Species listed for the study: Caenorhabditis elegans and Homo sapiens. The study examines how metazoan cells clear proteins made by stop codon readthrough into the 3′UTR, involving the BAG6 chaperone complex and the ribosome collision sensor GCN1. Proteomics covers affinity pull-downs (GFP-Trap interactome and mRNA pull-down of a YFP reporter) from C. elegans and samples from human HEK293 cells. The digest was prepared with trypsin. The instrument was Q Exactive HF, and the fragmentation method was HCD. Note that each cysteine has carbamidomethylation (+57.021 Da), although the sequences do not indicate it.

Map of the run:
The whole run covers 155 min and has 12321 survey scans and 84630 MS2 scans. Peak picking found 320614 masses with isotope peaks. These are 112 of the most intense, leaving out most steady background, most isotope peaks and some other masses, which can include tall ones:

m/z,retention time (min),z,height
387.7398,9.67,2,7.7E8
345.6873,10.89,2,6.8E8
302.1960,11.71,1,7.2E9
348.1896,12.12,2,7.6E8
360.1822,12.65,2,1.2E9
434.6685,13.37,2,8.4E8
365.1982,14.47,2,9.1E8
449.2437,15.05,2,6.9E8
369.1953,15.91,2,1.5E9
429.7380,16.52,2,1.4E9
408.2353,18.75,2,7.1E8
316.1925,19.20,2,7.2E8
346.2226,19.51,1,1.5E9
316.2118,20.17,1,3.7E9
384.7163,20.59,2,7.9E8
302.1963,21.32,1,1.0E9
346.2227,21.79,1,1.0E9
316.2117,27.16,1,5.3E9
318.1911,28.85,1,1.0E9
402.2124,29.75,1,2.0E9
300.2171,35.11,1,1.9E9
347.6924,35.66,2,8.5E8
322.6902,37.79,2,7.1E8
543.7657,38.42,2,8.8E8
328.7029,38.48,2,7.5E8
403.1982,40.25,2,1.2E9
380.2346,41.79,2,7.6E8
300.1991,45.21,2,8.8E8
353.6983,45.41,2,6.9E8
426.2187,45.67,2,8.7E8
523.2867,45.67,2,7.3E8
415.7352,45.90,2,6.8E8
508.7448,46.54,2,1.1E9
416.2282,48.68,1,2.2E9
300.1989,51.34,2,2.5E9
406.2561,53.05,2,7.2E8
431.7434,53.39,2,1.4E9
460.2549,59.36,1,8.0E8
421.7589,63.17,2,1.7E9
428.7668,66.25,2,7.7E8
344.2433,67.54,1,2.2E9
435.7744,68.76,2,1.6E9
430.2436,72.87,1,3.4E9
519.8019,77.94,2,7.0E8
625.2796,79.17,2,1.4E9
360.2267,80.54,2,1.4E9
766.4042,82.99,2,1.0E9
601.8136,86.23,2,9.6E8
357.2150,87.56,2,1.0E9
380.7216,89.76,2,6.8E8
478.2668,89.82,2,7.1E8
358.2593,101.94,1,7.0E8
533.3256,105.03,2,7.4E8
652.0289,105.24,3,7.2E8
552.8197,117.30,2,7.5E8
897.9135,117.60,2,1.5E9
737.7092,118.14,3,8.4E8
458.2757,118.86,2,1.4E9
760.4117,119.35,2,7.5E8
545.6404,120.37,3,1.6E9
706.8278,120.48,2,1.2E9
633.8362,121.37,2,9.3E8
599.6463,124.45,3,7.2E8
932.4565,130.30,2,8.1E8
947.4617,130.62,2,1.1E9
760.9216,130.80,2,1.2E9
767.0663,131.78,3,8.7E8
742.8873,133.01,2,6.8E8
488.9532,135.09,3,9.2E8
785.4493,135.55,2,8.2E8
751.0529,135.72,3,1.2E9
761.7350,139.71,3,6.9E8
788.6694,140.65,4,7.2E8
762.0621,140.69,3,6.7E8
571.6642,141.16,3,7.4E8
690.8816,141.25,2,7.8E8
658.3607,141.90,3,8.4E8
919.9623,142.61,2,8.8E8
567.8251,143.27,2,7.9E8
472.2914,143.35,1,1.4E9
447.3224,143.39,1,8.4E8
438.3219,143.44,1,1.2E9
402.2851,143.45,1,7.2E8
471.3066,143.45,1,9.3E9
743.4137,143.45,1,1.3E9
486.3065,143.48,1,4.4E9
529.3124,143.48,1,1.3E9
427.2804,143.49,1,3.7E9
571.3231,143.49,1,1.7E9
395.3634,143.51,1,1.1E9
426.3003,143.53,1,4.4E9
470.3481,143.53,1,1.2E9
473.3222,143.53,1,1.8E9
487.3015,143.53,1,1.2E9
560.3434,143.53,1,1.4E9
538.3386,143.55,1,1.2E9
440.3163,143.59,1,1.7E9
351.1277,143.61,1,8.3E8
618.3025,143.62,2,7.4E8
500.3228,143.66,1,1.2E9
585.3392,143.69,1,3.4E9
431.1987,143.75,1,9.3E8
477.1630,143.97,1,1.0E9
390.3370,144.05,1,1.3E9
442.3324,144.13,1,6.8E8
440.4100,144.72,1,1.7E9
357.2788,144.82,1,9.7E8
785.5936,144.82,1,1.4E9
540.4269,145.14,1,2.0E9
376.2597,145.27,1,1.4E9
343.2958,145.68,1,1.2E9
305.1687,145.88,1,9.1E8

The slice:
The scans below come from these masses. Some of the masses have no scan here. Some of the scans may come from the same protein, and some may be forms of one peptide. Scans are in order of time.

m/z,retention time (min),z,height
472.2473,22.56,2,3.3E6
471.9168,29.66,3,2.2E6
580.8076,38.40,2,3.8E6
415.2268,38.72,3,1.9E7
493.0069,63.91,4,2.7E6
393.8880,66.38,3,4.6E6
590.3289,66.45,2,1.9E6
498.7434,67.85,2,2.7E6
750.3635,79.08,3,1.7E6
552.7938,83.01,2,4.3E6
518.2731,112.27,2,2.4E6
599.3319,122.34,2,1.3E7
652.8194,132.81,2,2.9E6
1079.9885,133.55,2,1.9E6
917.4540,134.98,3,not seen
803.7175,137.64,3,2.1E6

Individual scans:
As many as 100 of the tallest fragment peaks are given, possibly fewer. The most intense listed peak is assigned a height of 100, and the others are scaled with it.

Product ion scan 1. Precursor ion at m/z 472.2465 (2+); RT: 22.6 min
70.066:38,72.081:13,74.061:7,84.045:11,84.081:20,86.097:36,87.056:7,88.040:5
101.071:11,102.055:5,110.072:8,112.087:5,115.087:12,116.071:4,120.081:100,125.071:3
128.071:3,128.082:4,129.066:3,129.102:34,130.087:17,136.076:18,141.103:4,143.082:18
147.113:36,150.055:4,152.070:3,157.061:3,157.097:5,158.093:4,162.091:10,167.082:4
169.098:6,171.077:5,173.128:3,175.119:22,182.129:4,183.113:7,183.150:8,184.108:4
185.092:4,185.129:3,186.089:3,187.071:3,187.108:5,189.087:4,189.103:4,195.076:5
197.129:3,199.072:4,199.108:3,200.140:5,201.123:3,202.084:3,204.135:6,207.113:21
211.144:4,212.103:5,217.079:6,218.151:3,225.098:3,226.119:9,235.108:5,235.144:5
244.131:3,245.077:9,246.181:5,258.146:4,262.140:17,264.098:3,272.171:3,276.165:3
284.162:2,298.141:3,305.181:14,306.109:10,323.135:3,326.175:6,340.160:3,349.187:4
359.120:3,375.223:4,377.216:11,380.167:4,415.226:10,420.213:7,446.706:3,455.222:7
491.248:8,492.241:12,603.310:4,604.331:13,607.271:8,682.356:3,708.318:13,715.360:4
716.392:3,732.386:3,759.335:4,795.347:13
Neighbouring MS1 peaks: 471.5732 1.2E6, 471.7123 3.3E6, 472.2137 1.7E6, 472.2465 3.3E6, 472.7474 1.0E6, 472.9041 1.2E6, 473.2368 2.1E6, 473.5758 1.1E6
Peptide: NPQLADTGK, near certain
From: Twitchin (unc-22, Q23551)
Assignments:
* 70.066 = Imm-P
* 147.113 = y1
* 86.097 = Imm-L/I
* 129.102 = y1-H2O
* 84.081 = Imm-K-NH3
* 130.087 = y1-NH3
* 305.181 = y3
* 604.331 = y6
* 101.071 = Imm-Q
* 84.045 = Imm-Q-NH3
* 415.226 = y8++
* 491.248 = y5
* 420.213 = y4
* 87.056 = a1
* 74.061 = Imm-T
* 204.135 = y2
* 195.076 = b2-NH3
* 88.040 = Imm-D
* 187.108 = y2-NH3
* 212.103 = b2
* 184.108 = a2
* 715.360 = y7-NH3
* 323.135 = b3-NH3
* 340.160 = b3
* 732.386 = y7
Probably co-isolated: FSTDDTTR [z=2] - y1 175.119, b2 235.108, y2 276.165, y3 377.216, y4 492.241, y5 607.271, y6 708.318, y7 795.347

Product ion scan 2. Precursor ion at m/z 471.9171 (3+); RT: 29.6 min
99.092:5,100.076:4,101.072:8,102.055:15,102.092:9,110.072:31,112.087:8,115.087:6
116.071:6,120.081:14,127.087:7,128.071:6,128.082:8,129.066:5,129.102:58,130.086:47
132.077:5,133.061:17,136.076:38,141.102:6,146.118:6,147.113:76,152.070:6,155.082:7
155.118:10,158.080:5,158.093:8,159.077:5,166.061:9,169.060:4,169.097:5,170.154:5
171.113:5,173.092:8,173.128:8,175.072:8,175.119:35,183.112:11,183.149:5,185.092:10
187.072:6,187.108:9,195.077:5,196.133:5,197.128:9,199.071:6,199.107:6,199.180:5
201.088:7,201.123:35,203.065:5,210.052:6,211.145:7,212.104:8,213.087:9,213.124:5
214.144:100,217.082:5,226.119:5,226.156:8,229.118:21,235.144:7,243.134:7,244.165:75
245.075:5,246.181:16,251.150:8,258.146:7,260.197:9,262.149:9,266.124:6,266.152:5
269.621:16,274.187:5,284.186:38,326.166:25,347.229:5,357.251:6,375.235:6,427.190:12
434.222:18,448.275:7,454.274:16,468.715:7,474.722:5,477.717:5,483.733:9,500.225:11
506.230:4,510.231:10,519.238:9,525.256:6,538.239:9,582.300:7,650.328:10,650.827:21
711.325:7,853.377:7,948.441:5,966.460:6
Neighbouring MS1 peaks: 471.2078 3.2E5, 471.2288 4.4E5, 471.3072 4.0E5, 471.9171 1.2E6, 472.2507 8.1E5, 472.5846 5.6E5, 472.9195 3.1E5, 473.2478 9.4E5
Peptide: IHREDLSDTTVK, near certain
From: Twitchin (unc-22, Q23551)
Assignments:
* 147.113 = y1
* 129.102 = y1-H2O
* 130.086 = y1-NH3
* 110.072 = Imm-H
* 326.166 = b5++
* 650.827 = y11++
* 434.222 = y11+++
* 246.181 = y2
* 102.055 = Imm-E
* 650.328 = y6
* 538.239 = internal HRED
* 483.733 = b8++
* 251.150 = b2
* 112.087 = Imm-R-NH3
* 582.300 = y10++
* 448.275 = y4
* 966.460 = b8
* 525.256 = b9-H2O++
* 948.441 = b8-H2O
* 347.229 = y3

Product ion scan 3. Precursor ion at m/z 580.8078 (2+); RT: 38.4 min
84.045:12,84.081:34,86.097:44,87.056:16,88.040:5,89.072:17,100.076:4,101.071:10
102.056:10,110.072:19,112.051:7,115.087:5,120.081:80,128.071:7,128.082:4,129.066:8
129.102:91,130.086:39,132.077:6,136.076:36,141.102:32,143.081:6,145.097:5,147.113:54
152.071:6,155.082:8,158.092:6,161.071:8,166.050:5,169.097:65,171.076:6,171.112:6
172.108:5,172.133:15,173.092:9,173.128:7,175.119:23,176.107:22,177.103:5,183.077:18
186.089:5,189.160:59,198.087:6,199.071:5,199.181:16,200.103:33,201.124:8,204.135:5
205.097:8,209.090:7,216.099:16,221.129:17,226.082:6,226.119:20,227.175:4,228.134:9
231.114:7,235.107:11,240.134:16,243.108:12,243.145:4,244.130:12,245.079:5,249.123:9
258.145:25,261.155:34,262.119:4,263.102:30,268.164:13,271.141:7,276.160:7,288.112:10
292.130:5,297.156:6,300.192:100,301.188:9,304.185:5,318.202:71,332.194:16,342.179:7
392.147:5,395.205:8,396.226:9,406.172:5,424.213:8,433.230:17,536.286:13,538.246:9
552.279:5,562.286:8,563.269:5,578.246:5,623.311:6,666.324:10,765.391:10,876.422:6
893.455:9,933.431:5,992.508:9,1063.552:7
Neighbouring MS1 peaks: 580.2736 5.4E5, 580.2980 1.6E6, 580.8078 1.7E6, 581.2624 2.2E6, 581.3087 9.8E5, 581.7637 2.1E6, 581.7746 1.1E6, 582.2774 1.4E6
Peptide: PAVQVNQYNK, near certain
From: Piwi domain-containing protein (vsra-1, A0ACB0XJX6)
Assignments:
* 129.102 = y1-H2O
* 169.097 = b2
* 147.113 = y1
* 130.086 = y1-NH3
* 136.076 = Imm-Y
* 84.081 = Imm-K-NH3
* 261.155 = y2
* 141.102 = a2
* 87.056 = Imm-N
* 268.164 = b3
* 84.045 = Imm-Q-NH3
* 244.130 = y2-NH3
* 101.071 = Imm-Q
* 666.324 = y5
* 765.391 = y6
* 396.226 = b4
* 893.455 = y7
* 992.508 = y8
* 424.213 = y3
* 1063.552 = y9
* 342.179 = internal QVN
* 876.422 = y7-NH3
* 552.279 = y4
* 406.172 = internal NQY
* 243.145 = y2-H2O

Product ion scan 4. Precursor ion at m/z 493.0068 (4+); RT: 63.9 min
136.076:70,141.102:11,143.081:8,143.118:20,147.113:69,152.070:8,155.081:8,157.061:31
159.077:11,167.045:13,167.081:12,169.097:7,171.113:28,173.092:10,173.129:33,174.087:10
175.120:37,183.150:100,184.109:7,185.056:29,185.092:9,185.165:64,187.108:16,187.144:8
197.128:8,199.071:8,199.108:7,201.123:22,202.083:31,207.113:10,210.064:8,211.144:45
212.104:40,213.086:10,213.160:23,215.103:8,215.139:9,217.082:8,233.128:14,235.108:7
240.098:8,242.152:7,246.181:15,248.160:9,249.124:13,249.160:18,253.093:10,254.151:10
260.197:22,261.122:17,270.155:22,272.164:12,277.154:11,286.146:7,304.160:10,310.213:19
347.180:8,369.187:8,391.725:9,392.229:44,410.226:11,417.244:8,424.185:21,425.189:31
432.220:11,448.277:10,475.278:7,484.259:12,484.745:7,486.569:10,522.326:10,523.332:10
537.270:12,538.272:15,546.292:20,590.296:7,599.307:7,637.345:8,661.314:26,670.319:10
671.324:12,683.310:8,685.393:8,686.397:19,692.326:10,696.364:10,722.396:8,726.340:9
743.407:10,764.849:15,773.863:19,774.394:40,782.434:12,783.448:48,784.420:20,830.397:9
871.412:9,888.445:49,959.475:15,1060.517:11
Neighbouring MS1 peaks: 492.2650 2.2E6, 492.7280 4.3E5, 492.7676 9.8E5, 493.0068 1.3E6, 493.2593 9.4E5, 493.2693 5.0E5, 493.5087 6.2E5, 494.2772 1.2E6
Peptide: PIVIYADHTSEGTHSTLK, near certain
From: Piwi domain-containing protein (vsra-1, A0ACB0XJX6)
Assignments:
* 183.150 = a2
* 136.076 = Imm-Y
* 147.113 = y1
* 211.144 = b2
* 260.197 = y2
* 310.213 = b3
* 773.863 = y14++
* 764.849 = y14-H2O++
* 959.475 = y9
* 1060.517 = y10
* 692.326 = y13++
* 743.407 = y7
* 448.277 = y4
* 830.397 = y15++
* 871.412 = y16-NH3++
* 599.307 = y11++
* 590.296 = y11-H2O++

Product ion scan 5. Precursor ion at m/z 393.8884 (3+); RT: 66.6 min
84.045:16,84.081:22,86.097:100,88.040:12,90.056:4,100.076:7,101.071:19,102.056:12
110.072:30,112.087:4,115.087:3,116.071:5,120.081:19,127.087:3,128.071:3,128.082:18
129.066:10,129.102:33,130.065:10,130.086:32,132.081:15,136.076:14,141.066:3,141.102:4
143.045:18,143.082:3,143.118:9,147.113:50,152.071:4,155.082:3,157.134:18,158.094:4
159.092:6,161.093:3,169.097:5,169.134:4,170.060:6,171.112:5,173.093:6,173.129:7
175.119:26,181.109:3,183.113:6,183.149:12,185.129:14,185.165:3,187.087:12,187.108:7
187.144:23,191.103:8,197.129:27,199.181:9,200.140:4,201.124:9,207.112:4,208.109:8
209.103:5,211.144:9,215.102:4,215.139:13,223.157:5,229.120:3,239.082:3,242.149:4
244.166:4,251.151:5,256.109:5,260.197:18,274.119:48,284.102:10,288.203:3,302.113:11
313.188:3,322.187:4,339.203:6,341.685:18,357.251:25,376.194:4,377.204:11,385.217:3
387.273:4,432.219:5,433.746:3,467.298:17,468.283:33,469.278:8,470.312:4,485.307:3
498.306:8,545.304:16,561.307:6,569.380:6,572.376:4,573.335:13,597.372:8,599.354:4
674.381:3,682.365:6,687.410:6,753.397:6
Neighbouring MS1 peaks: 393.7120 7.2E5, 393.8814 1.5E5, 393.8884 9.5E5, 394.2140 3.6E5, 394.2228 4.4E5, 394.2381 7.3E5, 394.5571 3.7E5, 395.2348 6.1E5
Peptide: EIALAHLQER, near certain
From: Uncharacterized protein (tag-281, Q9U3J3)
Assignments:
* 86.097 = Imm-L/I
* 110.072 = Imm-H
* 175.119 = y1
* 101.071 = Imm-Q
* 341.685 = y5++
* 84.045 = Imm-E-H2O
* 545.304 = y4
* 215.139 = a2
* 102.056 = a1
* 377.204 = y6++
* 753.397 = y6
* 682.365 = y5
* 432.219 = y3
* 112.087 = Imm-R-NH3
* 158.094 = y1-NH3
* 322.187 = internal LAH
* 433.746 = y7++

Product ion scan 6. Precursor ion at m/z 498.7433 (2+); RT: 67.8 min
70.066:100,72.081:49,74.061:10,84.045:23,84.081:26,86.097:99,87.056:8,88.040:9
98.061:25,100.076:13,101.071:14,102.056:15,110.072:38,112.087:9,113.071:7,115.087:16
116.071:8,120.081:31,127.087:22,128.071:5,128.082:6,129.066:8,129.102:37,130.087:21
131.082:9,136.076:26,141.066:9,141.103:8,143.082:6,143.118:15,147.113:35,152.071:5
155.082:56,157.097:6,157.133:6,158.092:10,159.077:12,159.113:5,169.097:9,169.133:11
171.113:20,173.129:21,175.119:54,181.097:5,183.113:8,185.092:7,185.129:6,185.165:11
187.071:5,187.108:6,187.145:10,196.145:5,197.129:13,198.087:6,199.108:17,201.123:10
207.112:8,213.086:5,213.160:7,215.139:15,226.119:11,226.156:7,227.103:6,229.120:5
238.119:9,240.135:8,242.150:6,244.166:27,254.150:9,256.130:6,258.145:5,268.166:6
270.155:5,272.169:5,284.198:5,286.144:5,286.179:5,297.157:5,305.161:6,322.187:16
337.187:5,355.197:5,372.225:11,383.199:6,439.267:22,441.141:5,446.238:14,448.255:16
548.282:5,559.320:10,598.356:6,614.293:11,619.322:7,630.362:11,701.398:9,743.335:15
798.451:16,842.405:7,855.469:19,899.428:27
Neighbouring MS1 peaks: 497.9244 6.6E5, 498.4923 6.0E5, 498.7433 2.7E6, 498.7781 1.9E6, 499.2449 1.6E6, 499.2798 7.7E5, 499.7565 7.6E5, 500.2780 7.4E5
Peptide: PGVEYEFR, near certain
From: Twitchin (unc-22, Q23551)
Assignments:
* 70.066 = Imm-P
* 155.082 = b2
* 175.119 = y1
* 72.081 = Imm-V
* 120.081 = Imm-F
* 899.428 = y7
* 136.076 = Imm-Y
* 84.045 = Imm-E-H2O
* 127.087 = a2
* 322.187 = y2
* 743.335 = y5
* 102.056 = Imm-E
* 614.293 = y4
* 158.092 = y1-NH3
* 254.150 = b3
* 112.087 = Imm-R-NH3
* 842.405 = y6
* 226.156 = a3
* 305.161 = y2-NH3

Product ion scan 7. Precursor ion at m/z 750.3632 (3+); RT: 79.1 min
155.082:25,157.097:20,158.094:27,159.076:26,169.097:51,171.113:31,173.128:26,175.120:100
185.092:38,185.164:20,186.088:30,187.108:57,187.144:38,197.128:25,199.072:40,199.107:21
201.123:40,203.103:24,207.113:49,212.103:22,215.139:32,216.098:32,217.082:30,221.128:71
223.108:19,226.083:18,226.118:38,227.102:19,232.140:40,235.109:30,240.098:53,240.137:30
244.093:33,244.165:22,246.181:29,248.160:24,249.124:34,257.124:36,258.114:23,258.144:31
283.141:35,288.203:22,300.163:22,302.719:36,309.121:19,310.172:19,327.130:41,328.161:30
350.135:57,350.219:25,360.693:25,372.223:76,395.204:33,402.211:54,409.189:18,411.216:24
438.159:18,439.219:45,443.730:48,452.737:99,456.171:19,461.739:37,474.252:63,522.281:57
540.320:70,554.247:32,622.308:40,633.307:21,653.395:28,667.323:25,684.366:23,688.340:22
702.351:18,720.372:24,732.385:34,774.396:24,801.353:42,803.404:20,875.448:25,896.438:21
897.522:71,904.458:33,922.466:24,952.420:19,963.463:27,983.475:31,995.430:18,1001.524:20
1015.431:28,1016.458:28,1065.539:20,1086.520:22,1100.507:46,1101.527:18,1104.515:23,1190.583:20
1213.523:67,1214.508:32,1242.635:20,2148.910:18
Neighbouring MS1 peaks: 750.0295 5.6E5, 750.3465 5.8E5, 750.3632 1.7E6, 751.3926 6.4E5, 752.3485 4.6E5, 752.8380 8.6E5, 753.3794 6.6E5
Peptide: HRDLPTTTIDDSTQLDYEK selected as M+1, near certain
From: Piwi domain-containing protein (vsra-1, A0ACB0XJX6)
Assignments:
* 452.737 = b8-H2O++
* 1213.523 = y10
* 522.281 = b4
* 402.211 = b7-H2O++
* 439.219 = y3
* 461.739 = b8++
* 904.458 = b8-H2O
* 554.247 = y4
* 983.475 = y8
* 258.144 = y2-H2O
* 667.323 = y5
* 360.693 = b6++
* 922.466 = b8
* 411.216 = b7++
* 720.372 = b6
* 896.438 = y7
* 633.307 = b11++
* 803.404 = b7-H2O
* 310.172 = b5++
* 409.189 = b3

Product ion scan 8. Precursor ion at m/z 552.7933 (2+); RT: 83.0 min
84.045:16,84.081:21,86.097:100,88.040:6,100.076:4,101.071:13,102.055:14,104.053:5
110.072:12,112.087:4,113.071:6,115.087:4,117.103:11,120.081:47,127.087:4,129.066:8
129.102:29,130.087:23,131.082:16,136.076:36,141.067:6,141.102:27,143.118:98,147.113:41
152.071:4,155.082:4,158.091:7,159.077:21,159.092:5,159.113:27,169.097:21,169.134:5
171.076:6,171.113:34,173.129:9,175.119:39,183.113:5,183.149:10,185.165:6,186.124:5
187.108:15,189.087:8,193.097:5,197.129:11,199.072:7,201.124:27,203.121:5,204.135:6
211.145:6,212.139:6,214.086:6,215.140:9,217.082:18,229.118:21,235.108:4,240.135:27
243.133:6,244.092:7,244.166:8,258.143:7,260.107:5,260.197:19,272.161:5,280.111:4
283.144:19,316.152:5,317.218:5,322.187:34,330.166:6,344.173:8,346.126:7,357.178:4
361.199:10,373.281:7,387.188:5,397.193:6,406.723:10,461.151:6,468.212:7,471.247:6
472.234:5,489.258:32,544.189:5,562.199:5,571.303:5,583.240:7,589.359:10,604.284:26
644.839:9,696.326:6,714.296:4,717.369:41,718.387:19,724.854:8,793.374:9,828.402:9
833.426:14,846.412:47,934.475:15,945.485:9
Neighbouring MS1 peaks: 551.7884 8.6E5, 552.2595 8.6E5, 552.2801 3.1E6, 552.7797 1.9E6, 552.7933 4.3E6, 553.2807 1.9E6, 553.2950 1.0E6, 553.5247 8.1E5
Peptide: GLTDESEILK, near certain
From: HID-1 (hid-1, G5EG65)
Assignments:
* 86.097 = Imm-L/I
* 143.118 = a2
* 147.113 = y1
* 171.113 = b2
* 129.102 = y1-H2O
* 130.087 = y1-NH3
* 84.081 = Imm-K-NH3
* 260.197 = y2
* 84.045 = Imm-E-H2O
* 934.475 = y8
* 102.055 = Imm-E
* 833.426 = y7
* 589.359 = y5
* 244.166 = a3
* 346.126 = internal TDE
* 373.281 = y3
* 330.166 = internal LTD
* 88.040 = Imm-D
* 461.151 = internal DESE
* 272.161 = b3
* 387.188 = b4
* 714.296 = b7-H2O
Probably co-isolated: ASVELDQWR [z=2] - b2 159.077, y1 175.119, b3 258.143, y2 361.199, y3 489.258, y4 604.284, y5 717.369, y6 846.412, y7 945.485

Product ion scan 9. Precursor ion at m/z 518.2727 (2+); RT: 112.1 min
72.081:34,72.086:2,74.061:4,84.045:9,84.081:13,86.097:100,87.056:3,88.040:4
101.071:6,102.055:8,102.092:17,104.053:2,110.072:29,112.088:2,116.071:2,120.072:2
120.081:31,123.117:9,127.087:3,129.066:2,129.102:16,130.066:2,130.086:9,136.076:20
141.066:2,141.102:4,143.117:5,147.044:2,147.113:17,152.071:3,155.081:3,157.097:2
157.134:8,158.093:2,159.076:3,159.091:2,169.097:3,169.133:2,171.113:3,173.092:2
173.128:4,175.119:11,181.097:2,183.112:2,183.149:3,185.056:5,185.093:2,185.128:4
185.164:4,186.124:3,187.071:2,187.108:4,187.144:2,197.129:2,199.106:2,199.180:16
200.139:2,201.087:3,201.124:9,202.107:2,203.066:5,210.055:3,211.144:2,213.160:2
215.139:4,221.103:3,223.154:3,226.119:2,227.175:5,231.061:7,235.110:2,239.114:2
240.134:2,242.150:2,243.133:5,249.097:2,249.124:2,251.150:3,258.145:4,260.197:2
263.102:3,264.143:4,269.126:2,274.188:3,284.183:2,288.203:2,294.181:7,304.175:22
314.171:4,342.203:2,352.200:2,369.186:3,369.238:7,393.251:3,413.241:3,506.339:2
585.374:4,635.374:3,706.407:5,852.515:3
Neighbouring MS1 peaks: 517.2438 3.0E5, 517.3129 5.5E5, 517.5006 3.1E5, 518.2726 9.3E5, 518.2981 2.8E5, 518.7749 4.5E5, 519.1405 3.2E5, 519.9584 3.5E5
Peptide: DDVAEIVFK, near certain
From: Twitchin (unc-22, Q23551)
Assignments:
* 86.097 = Imm-L/I
* 72.081 = Imm-V
* 120.081 = Imm-F
* 147.113 = y1
* 129.102 = y1-H2O
* 84.081 = Imm-K-NH3
* 84.045 = Imm-E-H2O
* 130.086 = y1-NH3
* 102.055 = Imm-E
* 294.181 = y2
* 231.061 = b2
* 203.066 = a2
* 706.407 = y6
* 314.171 = internal AEI
* 88.040 = a1
* 393.251 = y3
* 413.241 = internal VAEI
* 635.374 = y5
* 506.339 = y4
* 342.203 = internal EIV

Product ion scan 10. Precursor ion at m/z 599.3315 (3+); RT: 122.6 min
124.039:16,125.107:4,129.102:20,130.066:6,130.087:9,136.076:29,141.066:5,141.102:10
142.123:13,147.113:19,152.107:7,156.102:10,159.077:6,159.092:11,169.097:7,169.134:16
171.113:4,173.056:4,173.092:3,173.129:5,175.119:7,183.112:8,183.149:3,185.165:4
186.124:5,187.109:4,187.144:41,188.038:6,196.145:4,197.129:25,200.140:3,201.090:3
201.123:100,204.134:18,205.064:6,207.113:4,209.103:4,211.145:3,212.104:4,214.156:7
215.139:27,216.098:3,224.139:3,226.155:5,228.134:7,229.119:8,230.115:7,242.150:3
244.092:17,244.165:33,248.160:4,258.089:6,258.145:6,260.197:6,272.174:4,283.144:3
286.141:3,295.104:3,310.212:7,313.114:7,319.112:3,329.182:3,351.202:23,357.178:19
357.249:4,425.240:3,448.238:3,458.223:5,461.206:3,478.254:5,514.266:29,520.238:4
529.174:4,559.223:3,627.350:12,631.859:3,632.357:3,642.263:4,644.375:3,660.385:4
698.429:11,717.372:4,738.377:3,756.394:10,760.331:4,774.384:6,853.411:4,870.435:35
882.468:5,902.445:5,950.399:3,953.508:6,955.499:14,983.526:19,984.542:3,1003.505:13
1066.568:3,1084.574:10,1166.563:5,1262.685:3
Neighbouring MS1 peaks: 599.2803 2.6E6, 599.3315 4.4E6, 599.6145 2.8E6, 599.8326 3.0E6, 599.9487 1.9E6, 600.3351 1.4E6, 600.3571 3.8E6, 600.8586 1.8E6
Peptide: QVGQKRNGAQKPEEPK selected as M+2, long shot
From: Twitchin (unc-22, Q23551), if the peptide is right
Assignments:
* 244.165 = y2
* 129.102 = y1-H2O
* 983.526 = y9
* 147.113 = y1
* 130.087 = y1-NH3
* 228.134 = b2
* 226.155 = y2-H2O
* 187.109 = y3++
* 200.140 = a2

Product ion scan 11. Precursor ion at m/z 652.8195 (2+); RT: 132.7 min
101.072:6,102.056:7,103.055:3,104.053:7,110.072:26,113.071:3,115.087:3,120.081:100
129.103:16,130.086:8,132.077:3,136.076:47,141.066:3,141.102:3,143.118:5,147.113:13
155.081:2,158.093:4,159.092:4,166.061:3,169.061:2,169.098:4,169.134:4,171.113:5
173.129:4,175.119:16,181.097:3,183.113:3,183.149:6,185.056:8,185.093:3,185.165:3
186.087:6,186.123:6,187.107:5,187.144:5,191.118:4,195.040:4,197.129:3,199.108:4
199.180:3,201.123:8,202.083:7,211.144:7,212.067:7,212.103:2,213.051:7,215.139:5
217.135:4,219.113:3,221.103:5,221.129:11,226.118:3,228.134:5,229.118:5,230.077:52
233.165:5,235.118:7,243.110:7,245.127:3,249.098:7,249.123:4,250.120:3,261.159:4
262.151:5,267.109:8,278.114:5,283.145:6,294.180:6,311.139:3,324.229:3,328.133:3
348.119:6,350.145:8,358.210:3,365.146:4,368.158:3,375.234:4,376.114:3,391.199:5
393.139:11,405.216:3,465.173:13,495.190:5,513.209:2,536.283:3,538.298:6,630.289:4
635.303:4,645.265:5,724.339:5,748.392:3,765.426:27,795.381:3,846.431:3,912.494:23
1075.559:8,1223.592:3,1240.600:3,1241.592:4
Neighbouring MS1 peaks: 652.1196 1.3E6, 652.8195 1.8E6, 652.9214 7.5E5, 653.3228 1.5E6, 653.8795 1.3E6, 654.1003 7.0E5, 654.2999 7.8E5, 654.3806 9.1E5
Peptide: DNYFINYLSR, near certain
From: HID-1 (hid-1, G5EG65)
Assignments:
* 120.081 = Imm-F
* 230.077 = b2
* 136.076 = Imm-Y
* 765.426 = y6
* 912.494 = y7
* 175.119 = y1
* 393.139 = b3
* 201.123 = internal LS
* 1075.559 = y8
* 202.083 = a2
* 213.051 = b2-NH3
* 212.067 = b2-H2O
* 283.145 = internal YF-CO
* 538.298 = y4
* 391.199 = internal INY
* 262.151 = y2
* 278.114 = internal NY
* 233.165 = internal FI-CO
* 228.134 = internal IN
* 375.234 = y3
* 158.093 = y1-NH3
* 261.159 = internal FI
* 173.129 = internal LS-CO
* 365.146 = a3
* 376.114 = b3-NH3
* 245.127 = y2-NH3
* 311.139 = internal YF
* 358.210 = y3-NH3
* 250.120 = internal NY-CO
* 183.113 = internal LS-H2O
* 748.392 = y6-NH3

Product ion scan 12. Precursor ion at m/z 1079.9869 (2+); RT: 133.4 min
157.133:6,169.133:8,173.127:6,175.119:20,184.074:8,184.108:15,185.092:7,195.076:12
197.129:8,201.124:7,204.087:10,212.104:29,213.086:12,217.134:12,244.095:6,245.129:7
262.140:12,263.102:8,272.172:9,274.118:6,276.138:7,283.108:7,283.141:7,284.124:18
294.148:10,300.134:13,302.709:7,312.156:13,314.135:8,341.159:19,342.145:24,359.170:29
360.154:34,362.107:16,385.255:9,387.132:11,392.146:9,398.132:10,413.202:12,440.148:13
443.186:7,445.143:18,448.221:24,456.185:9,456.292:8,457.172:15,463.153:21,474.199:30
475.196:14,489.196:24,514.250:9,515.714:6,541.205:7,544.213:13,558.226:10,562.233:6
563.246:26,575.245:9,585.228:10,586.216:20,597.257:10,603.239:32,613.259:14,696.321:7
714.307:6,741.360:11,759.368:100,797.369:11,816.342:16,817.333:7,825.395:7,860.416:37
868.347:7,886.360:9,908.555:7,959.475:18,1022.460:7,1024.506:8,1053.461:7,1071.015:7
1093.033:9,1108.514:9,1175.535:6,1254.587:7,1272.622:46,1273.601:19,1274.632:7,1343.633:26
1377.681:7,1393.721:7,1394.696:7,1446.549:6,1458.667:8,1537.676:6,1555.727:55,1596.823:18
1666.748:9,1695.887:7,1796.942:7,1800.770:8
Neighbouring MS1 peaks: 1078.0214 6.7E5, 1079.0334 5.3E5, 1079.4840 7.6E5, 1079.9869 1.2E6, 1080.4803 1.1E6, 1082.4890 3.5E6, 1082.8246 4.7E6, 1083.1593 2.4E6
Peptide: NPFDEPDAPTDVTPVDWDK selected as M+1, near certain
From: Twitchin (unc-22, Q23551)
Assignments:
* 759.368 = y6
* 1555.727 = y14
* 1272.622 = y11
* 860.416 = y7
* 360.154 = internal PFD
* 603.239 = b5
* 474.199 = b4
* 359.170 = b3
* 212.104 = b2
* 563.246 = y4
* 1343.633 = y12
* 489.196 = internal PFDE
* 342.145 = b3-NH3
* 448.221 = y3
* 586.216 = b5-NH3
* 341.159 = b3-H2O
* 959.475 = y8
* 284.124 = internal PDA
* 184.108 = a2
* 457.172 = b4-NH3
* 613.259 = internal PVDWD
* 312.156 = internal PVD
* 413.202 = internal PTDV
* 262.140 = y2
* 195.076 = b2-NH3
* 213.086 = internal PD
* 217.134 = internal PF-CO
* 741.360 = y6-H2O
* 585.228 = b5-H2O
* 514.250 = internal PTDVT
* 575.245 = a5
* 392.146 = internal FDE
* 886.360 = b8
* 1666.748 = y15-H2O
* 456.185 = b4-H2O
* 1458.667 = y13
* 314.135 = internal PTD
* 263.102 = internal FD
* 197.129 = internal PV
* 169.133 = internal PV-CO
* 185.092 = internal PD-CO
* 245.129 = internal PF
* 201.124 = internal VT
* 1022.460 = y18++
* 1254.587 = y11-H2O
* 868.347 = b8-H2O
* 173.127 = internal VT-CO

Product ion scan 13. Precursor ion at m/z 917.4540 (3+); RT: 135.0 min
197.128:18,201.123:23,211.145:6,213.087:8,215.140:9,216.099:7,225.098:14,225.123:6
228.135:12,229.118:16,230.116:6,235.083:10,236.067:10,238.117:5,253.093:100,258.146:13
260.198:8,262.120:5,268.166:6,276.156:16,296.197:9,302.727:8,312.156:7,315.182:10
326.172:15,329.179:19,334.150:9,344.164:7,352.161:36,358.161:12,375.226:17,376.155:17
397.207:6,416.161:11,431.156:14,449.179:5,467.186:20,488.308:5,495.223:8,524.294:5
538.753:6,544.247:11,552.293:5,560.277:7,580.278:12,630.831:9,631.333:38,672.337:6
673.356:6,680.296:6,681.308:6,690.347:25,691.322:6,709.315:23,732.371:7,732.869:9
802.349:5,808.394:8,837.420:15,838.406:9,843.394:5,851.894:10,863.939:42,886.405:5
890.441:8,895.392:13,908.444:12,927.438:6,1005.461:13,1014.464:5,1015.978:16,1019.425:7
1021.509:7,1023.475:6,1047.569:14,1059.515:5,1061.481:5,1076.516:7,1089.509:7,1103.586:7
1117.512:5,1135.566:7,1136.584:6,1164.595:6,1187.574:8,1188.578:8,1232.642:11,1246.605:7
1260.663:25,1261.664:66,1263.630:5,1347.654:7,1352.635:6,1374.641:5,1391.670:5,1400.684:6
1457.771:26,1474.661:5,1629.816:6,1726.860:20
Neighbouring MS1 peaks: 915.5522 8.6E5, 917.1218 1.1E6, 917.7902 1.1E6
Peptide: DHVDLEWKPPANDGGAPIDAYIVEK selected as M+1, near certain
From: Twitchin (unc-22, Q23551)
Assignments:
* 253.093 = b2
* 863.939 = y17++
* 352.161 = b3
* 709.315 = b6
* 1726.860 = y17
* 467.186 = b4
* 375.226 = y3
* 276.156 = y2
* 837.420 = y7
* 326.172 = internal PID
* 225.098 = a2
* 1047.569 = y9
* 258.146 = y2-H2O
* 1005.461 = b8-H2O
* 895.392 = b7
* 580.278 = b5
* 358.161 = internal DLE
* 1232.642 = y12
* 851.894 = b16++
* 235.083 = b2-H2O
* 334.150 = b3-H2O
* 495.223 = internal PPAND
* 1347.654 = y13
* 1629.816 = y16
* 397.207 = internal APID
* 673.356 = internal PIDAYI
* 1023.475 = b8
* 449.179 = b4-H2O
* 1014.464 = b19++
* 524.294 = y9++
* 488.308 = y4
* 843.394 = b16-NH3++

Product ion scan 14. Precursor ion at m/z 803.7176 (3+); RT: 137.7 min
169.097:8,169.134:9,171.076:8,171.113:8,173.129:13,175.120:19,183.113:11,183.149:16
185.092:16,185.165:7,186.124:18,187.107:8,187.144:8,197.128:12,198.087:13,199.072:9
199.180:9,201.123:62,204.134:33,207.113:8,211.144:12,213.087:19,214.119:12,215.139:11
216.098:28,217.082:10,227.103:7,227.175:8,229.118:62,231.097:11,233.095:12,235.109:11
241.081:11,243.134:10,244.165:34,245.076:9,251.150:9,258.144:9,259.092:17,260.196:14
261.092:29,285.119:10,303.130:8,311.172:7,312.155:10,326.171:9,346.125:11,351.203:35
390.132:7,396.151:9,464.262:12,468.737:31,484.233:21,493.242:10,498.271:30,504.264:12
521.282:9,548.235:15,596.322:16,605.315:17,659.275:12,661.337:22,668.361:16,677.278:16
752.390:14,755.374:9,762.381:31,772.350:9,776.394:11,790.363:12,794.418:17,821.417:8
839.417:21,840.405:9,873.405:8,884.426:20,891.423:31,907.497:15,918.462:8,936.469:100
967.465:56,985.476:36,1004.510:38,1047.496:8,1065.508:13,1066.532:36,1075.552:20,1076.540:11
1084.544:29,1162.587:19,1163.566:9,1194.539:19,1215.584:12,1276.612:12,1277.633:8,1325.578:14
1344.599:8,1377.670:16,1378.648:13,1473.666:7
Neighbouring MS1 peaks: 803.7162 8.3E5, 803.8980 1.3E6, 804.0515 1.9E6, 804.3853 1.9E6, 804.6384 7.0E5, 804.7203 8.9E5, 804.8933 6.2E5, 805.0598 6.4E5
Peptide: NVLHGFSETVMEEPSFTDEIK, near certain
From: Putative UDP-glucuronosyltransferase ugt-46 (ugt-46, Q10941)
Assignments:
* 936.469 = y8
* 967.465 = b9-H2O
* 1066.532 = b10-H2O
* 985.476 = b9
* 468.737 = y8++
* 1084.544 = b10
* 839.417 = y7
* 484.233 = b9-H2O++
* 884.426 = b8
* 1194.539 = y10
* 186.124 = a2
* 605.315 = y5
* 668.361 = b6
* 677.278 = internal PSFTDE
* 548.235 = internal PSFTD
* 260.196 = y2
* 752.390 = y6
* 1325.578 = y11
* 1065.508 = y9
* 464.262 = b4
* 1215.584 = b11
* 214.119 = b2
* 504.264 = y4
* 346.125 = internal TDE
* 493.242 = b9++
* 521.282 = b5
* 326.171 = b6-NH3++
* 755.374 = b7
* 1047.496 = y9-H2O
* 918.462 = y8-H2O
* 390.132 = internal MEE
* 1473.666 = b13

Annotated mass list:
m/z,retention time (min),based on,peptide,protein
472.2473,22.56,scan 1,NPQLADTGK,unc-22
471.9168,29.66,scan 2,IHREDLSDTTVK,unc-22
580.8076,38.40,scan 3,PAVQVNQYNK,vsra-1
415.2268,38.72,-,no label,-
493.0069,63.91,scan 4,PIVIYADHTSEGTHSTLK,vsra-1
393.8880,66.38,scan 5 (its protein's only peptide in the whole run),EIALAHLQER,tag-281 (rests on one peptide)
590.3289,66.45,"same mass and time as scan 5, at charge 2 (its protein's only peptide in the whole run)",EIALAHLQER,tag-281 (rests on one peptide)
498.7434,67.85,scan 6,PGVEYEFR,unc-22
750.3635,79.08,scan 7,HRDLPTTTIDDSTQLDYEK selected as M+1,vsra-1
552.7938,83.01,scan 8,GLTDESEILK,hid-1
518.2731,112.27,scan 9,DDVAEIVFK,unc-22
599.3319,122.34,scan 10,QVGQKRNGAQKPEEPK selected as M+2 (only a guess),"unc-22, if the peptide is right"
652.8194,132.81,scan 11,DNYFINYLSR,hid-1
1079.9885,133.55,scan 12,NPFDEPDAPTDVTPVDWDK selected as M+1,unc-22
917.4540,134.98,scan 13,DHVDLEWKPPANDGGAPIDAYIVEK selected as M+1,unc-22
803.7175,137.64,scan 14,NVLHGFSETVMEEPSFTDEIK,ugt-46

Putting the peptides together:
- Scans 1, 2, 6, 9, 12 and 13: 6 peptides of Twitchin (unc-22, Q23551). These scans cover residues 1554-1571, 2681-2692, 3752-3795 and 4115-4122 of its 7158 residues. Scan 10 may belong here too.
- Scans 3, 4 and 7: 3 peptides of Piwi domain-containing protein (vsra-1, A0ACB0XJX6). These scans cover residues 388-397, 588-605 and 910-928 of its 946 residues.
- Scans 8 and 11: 2 peptides of HID-1 (hid-1, G5EG65). These scans cover residues 285-294 and 657-666 of its 729 residues.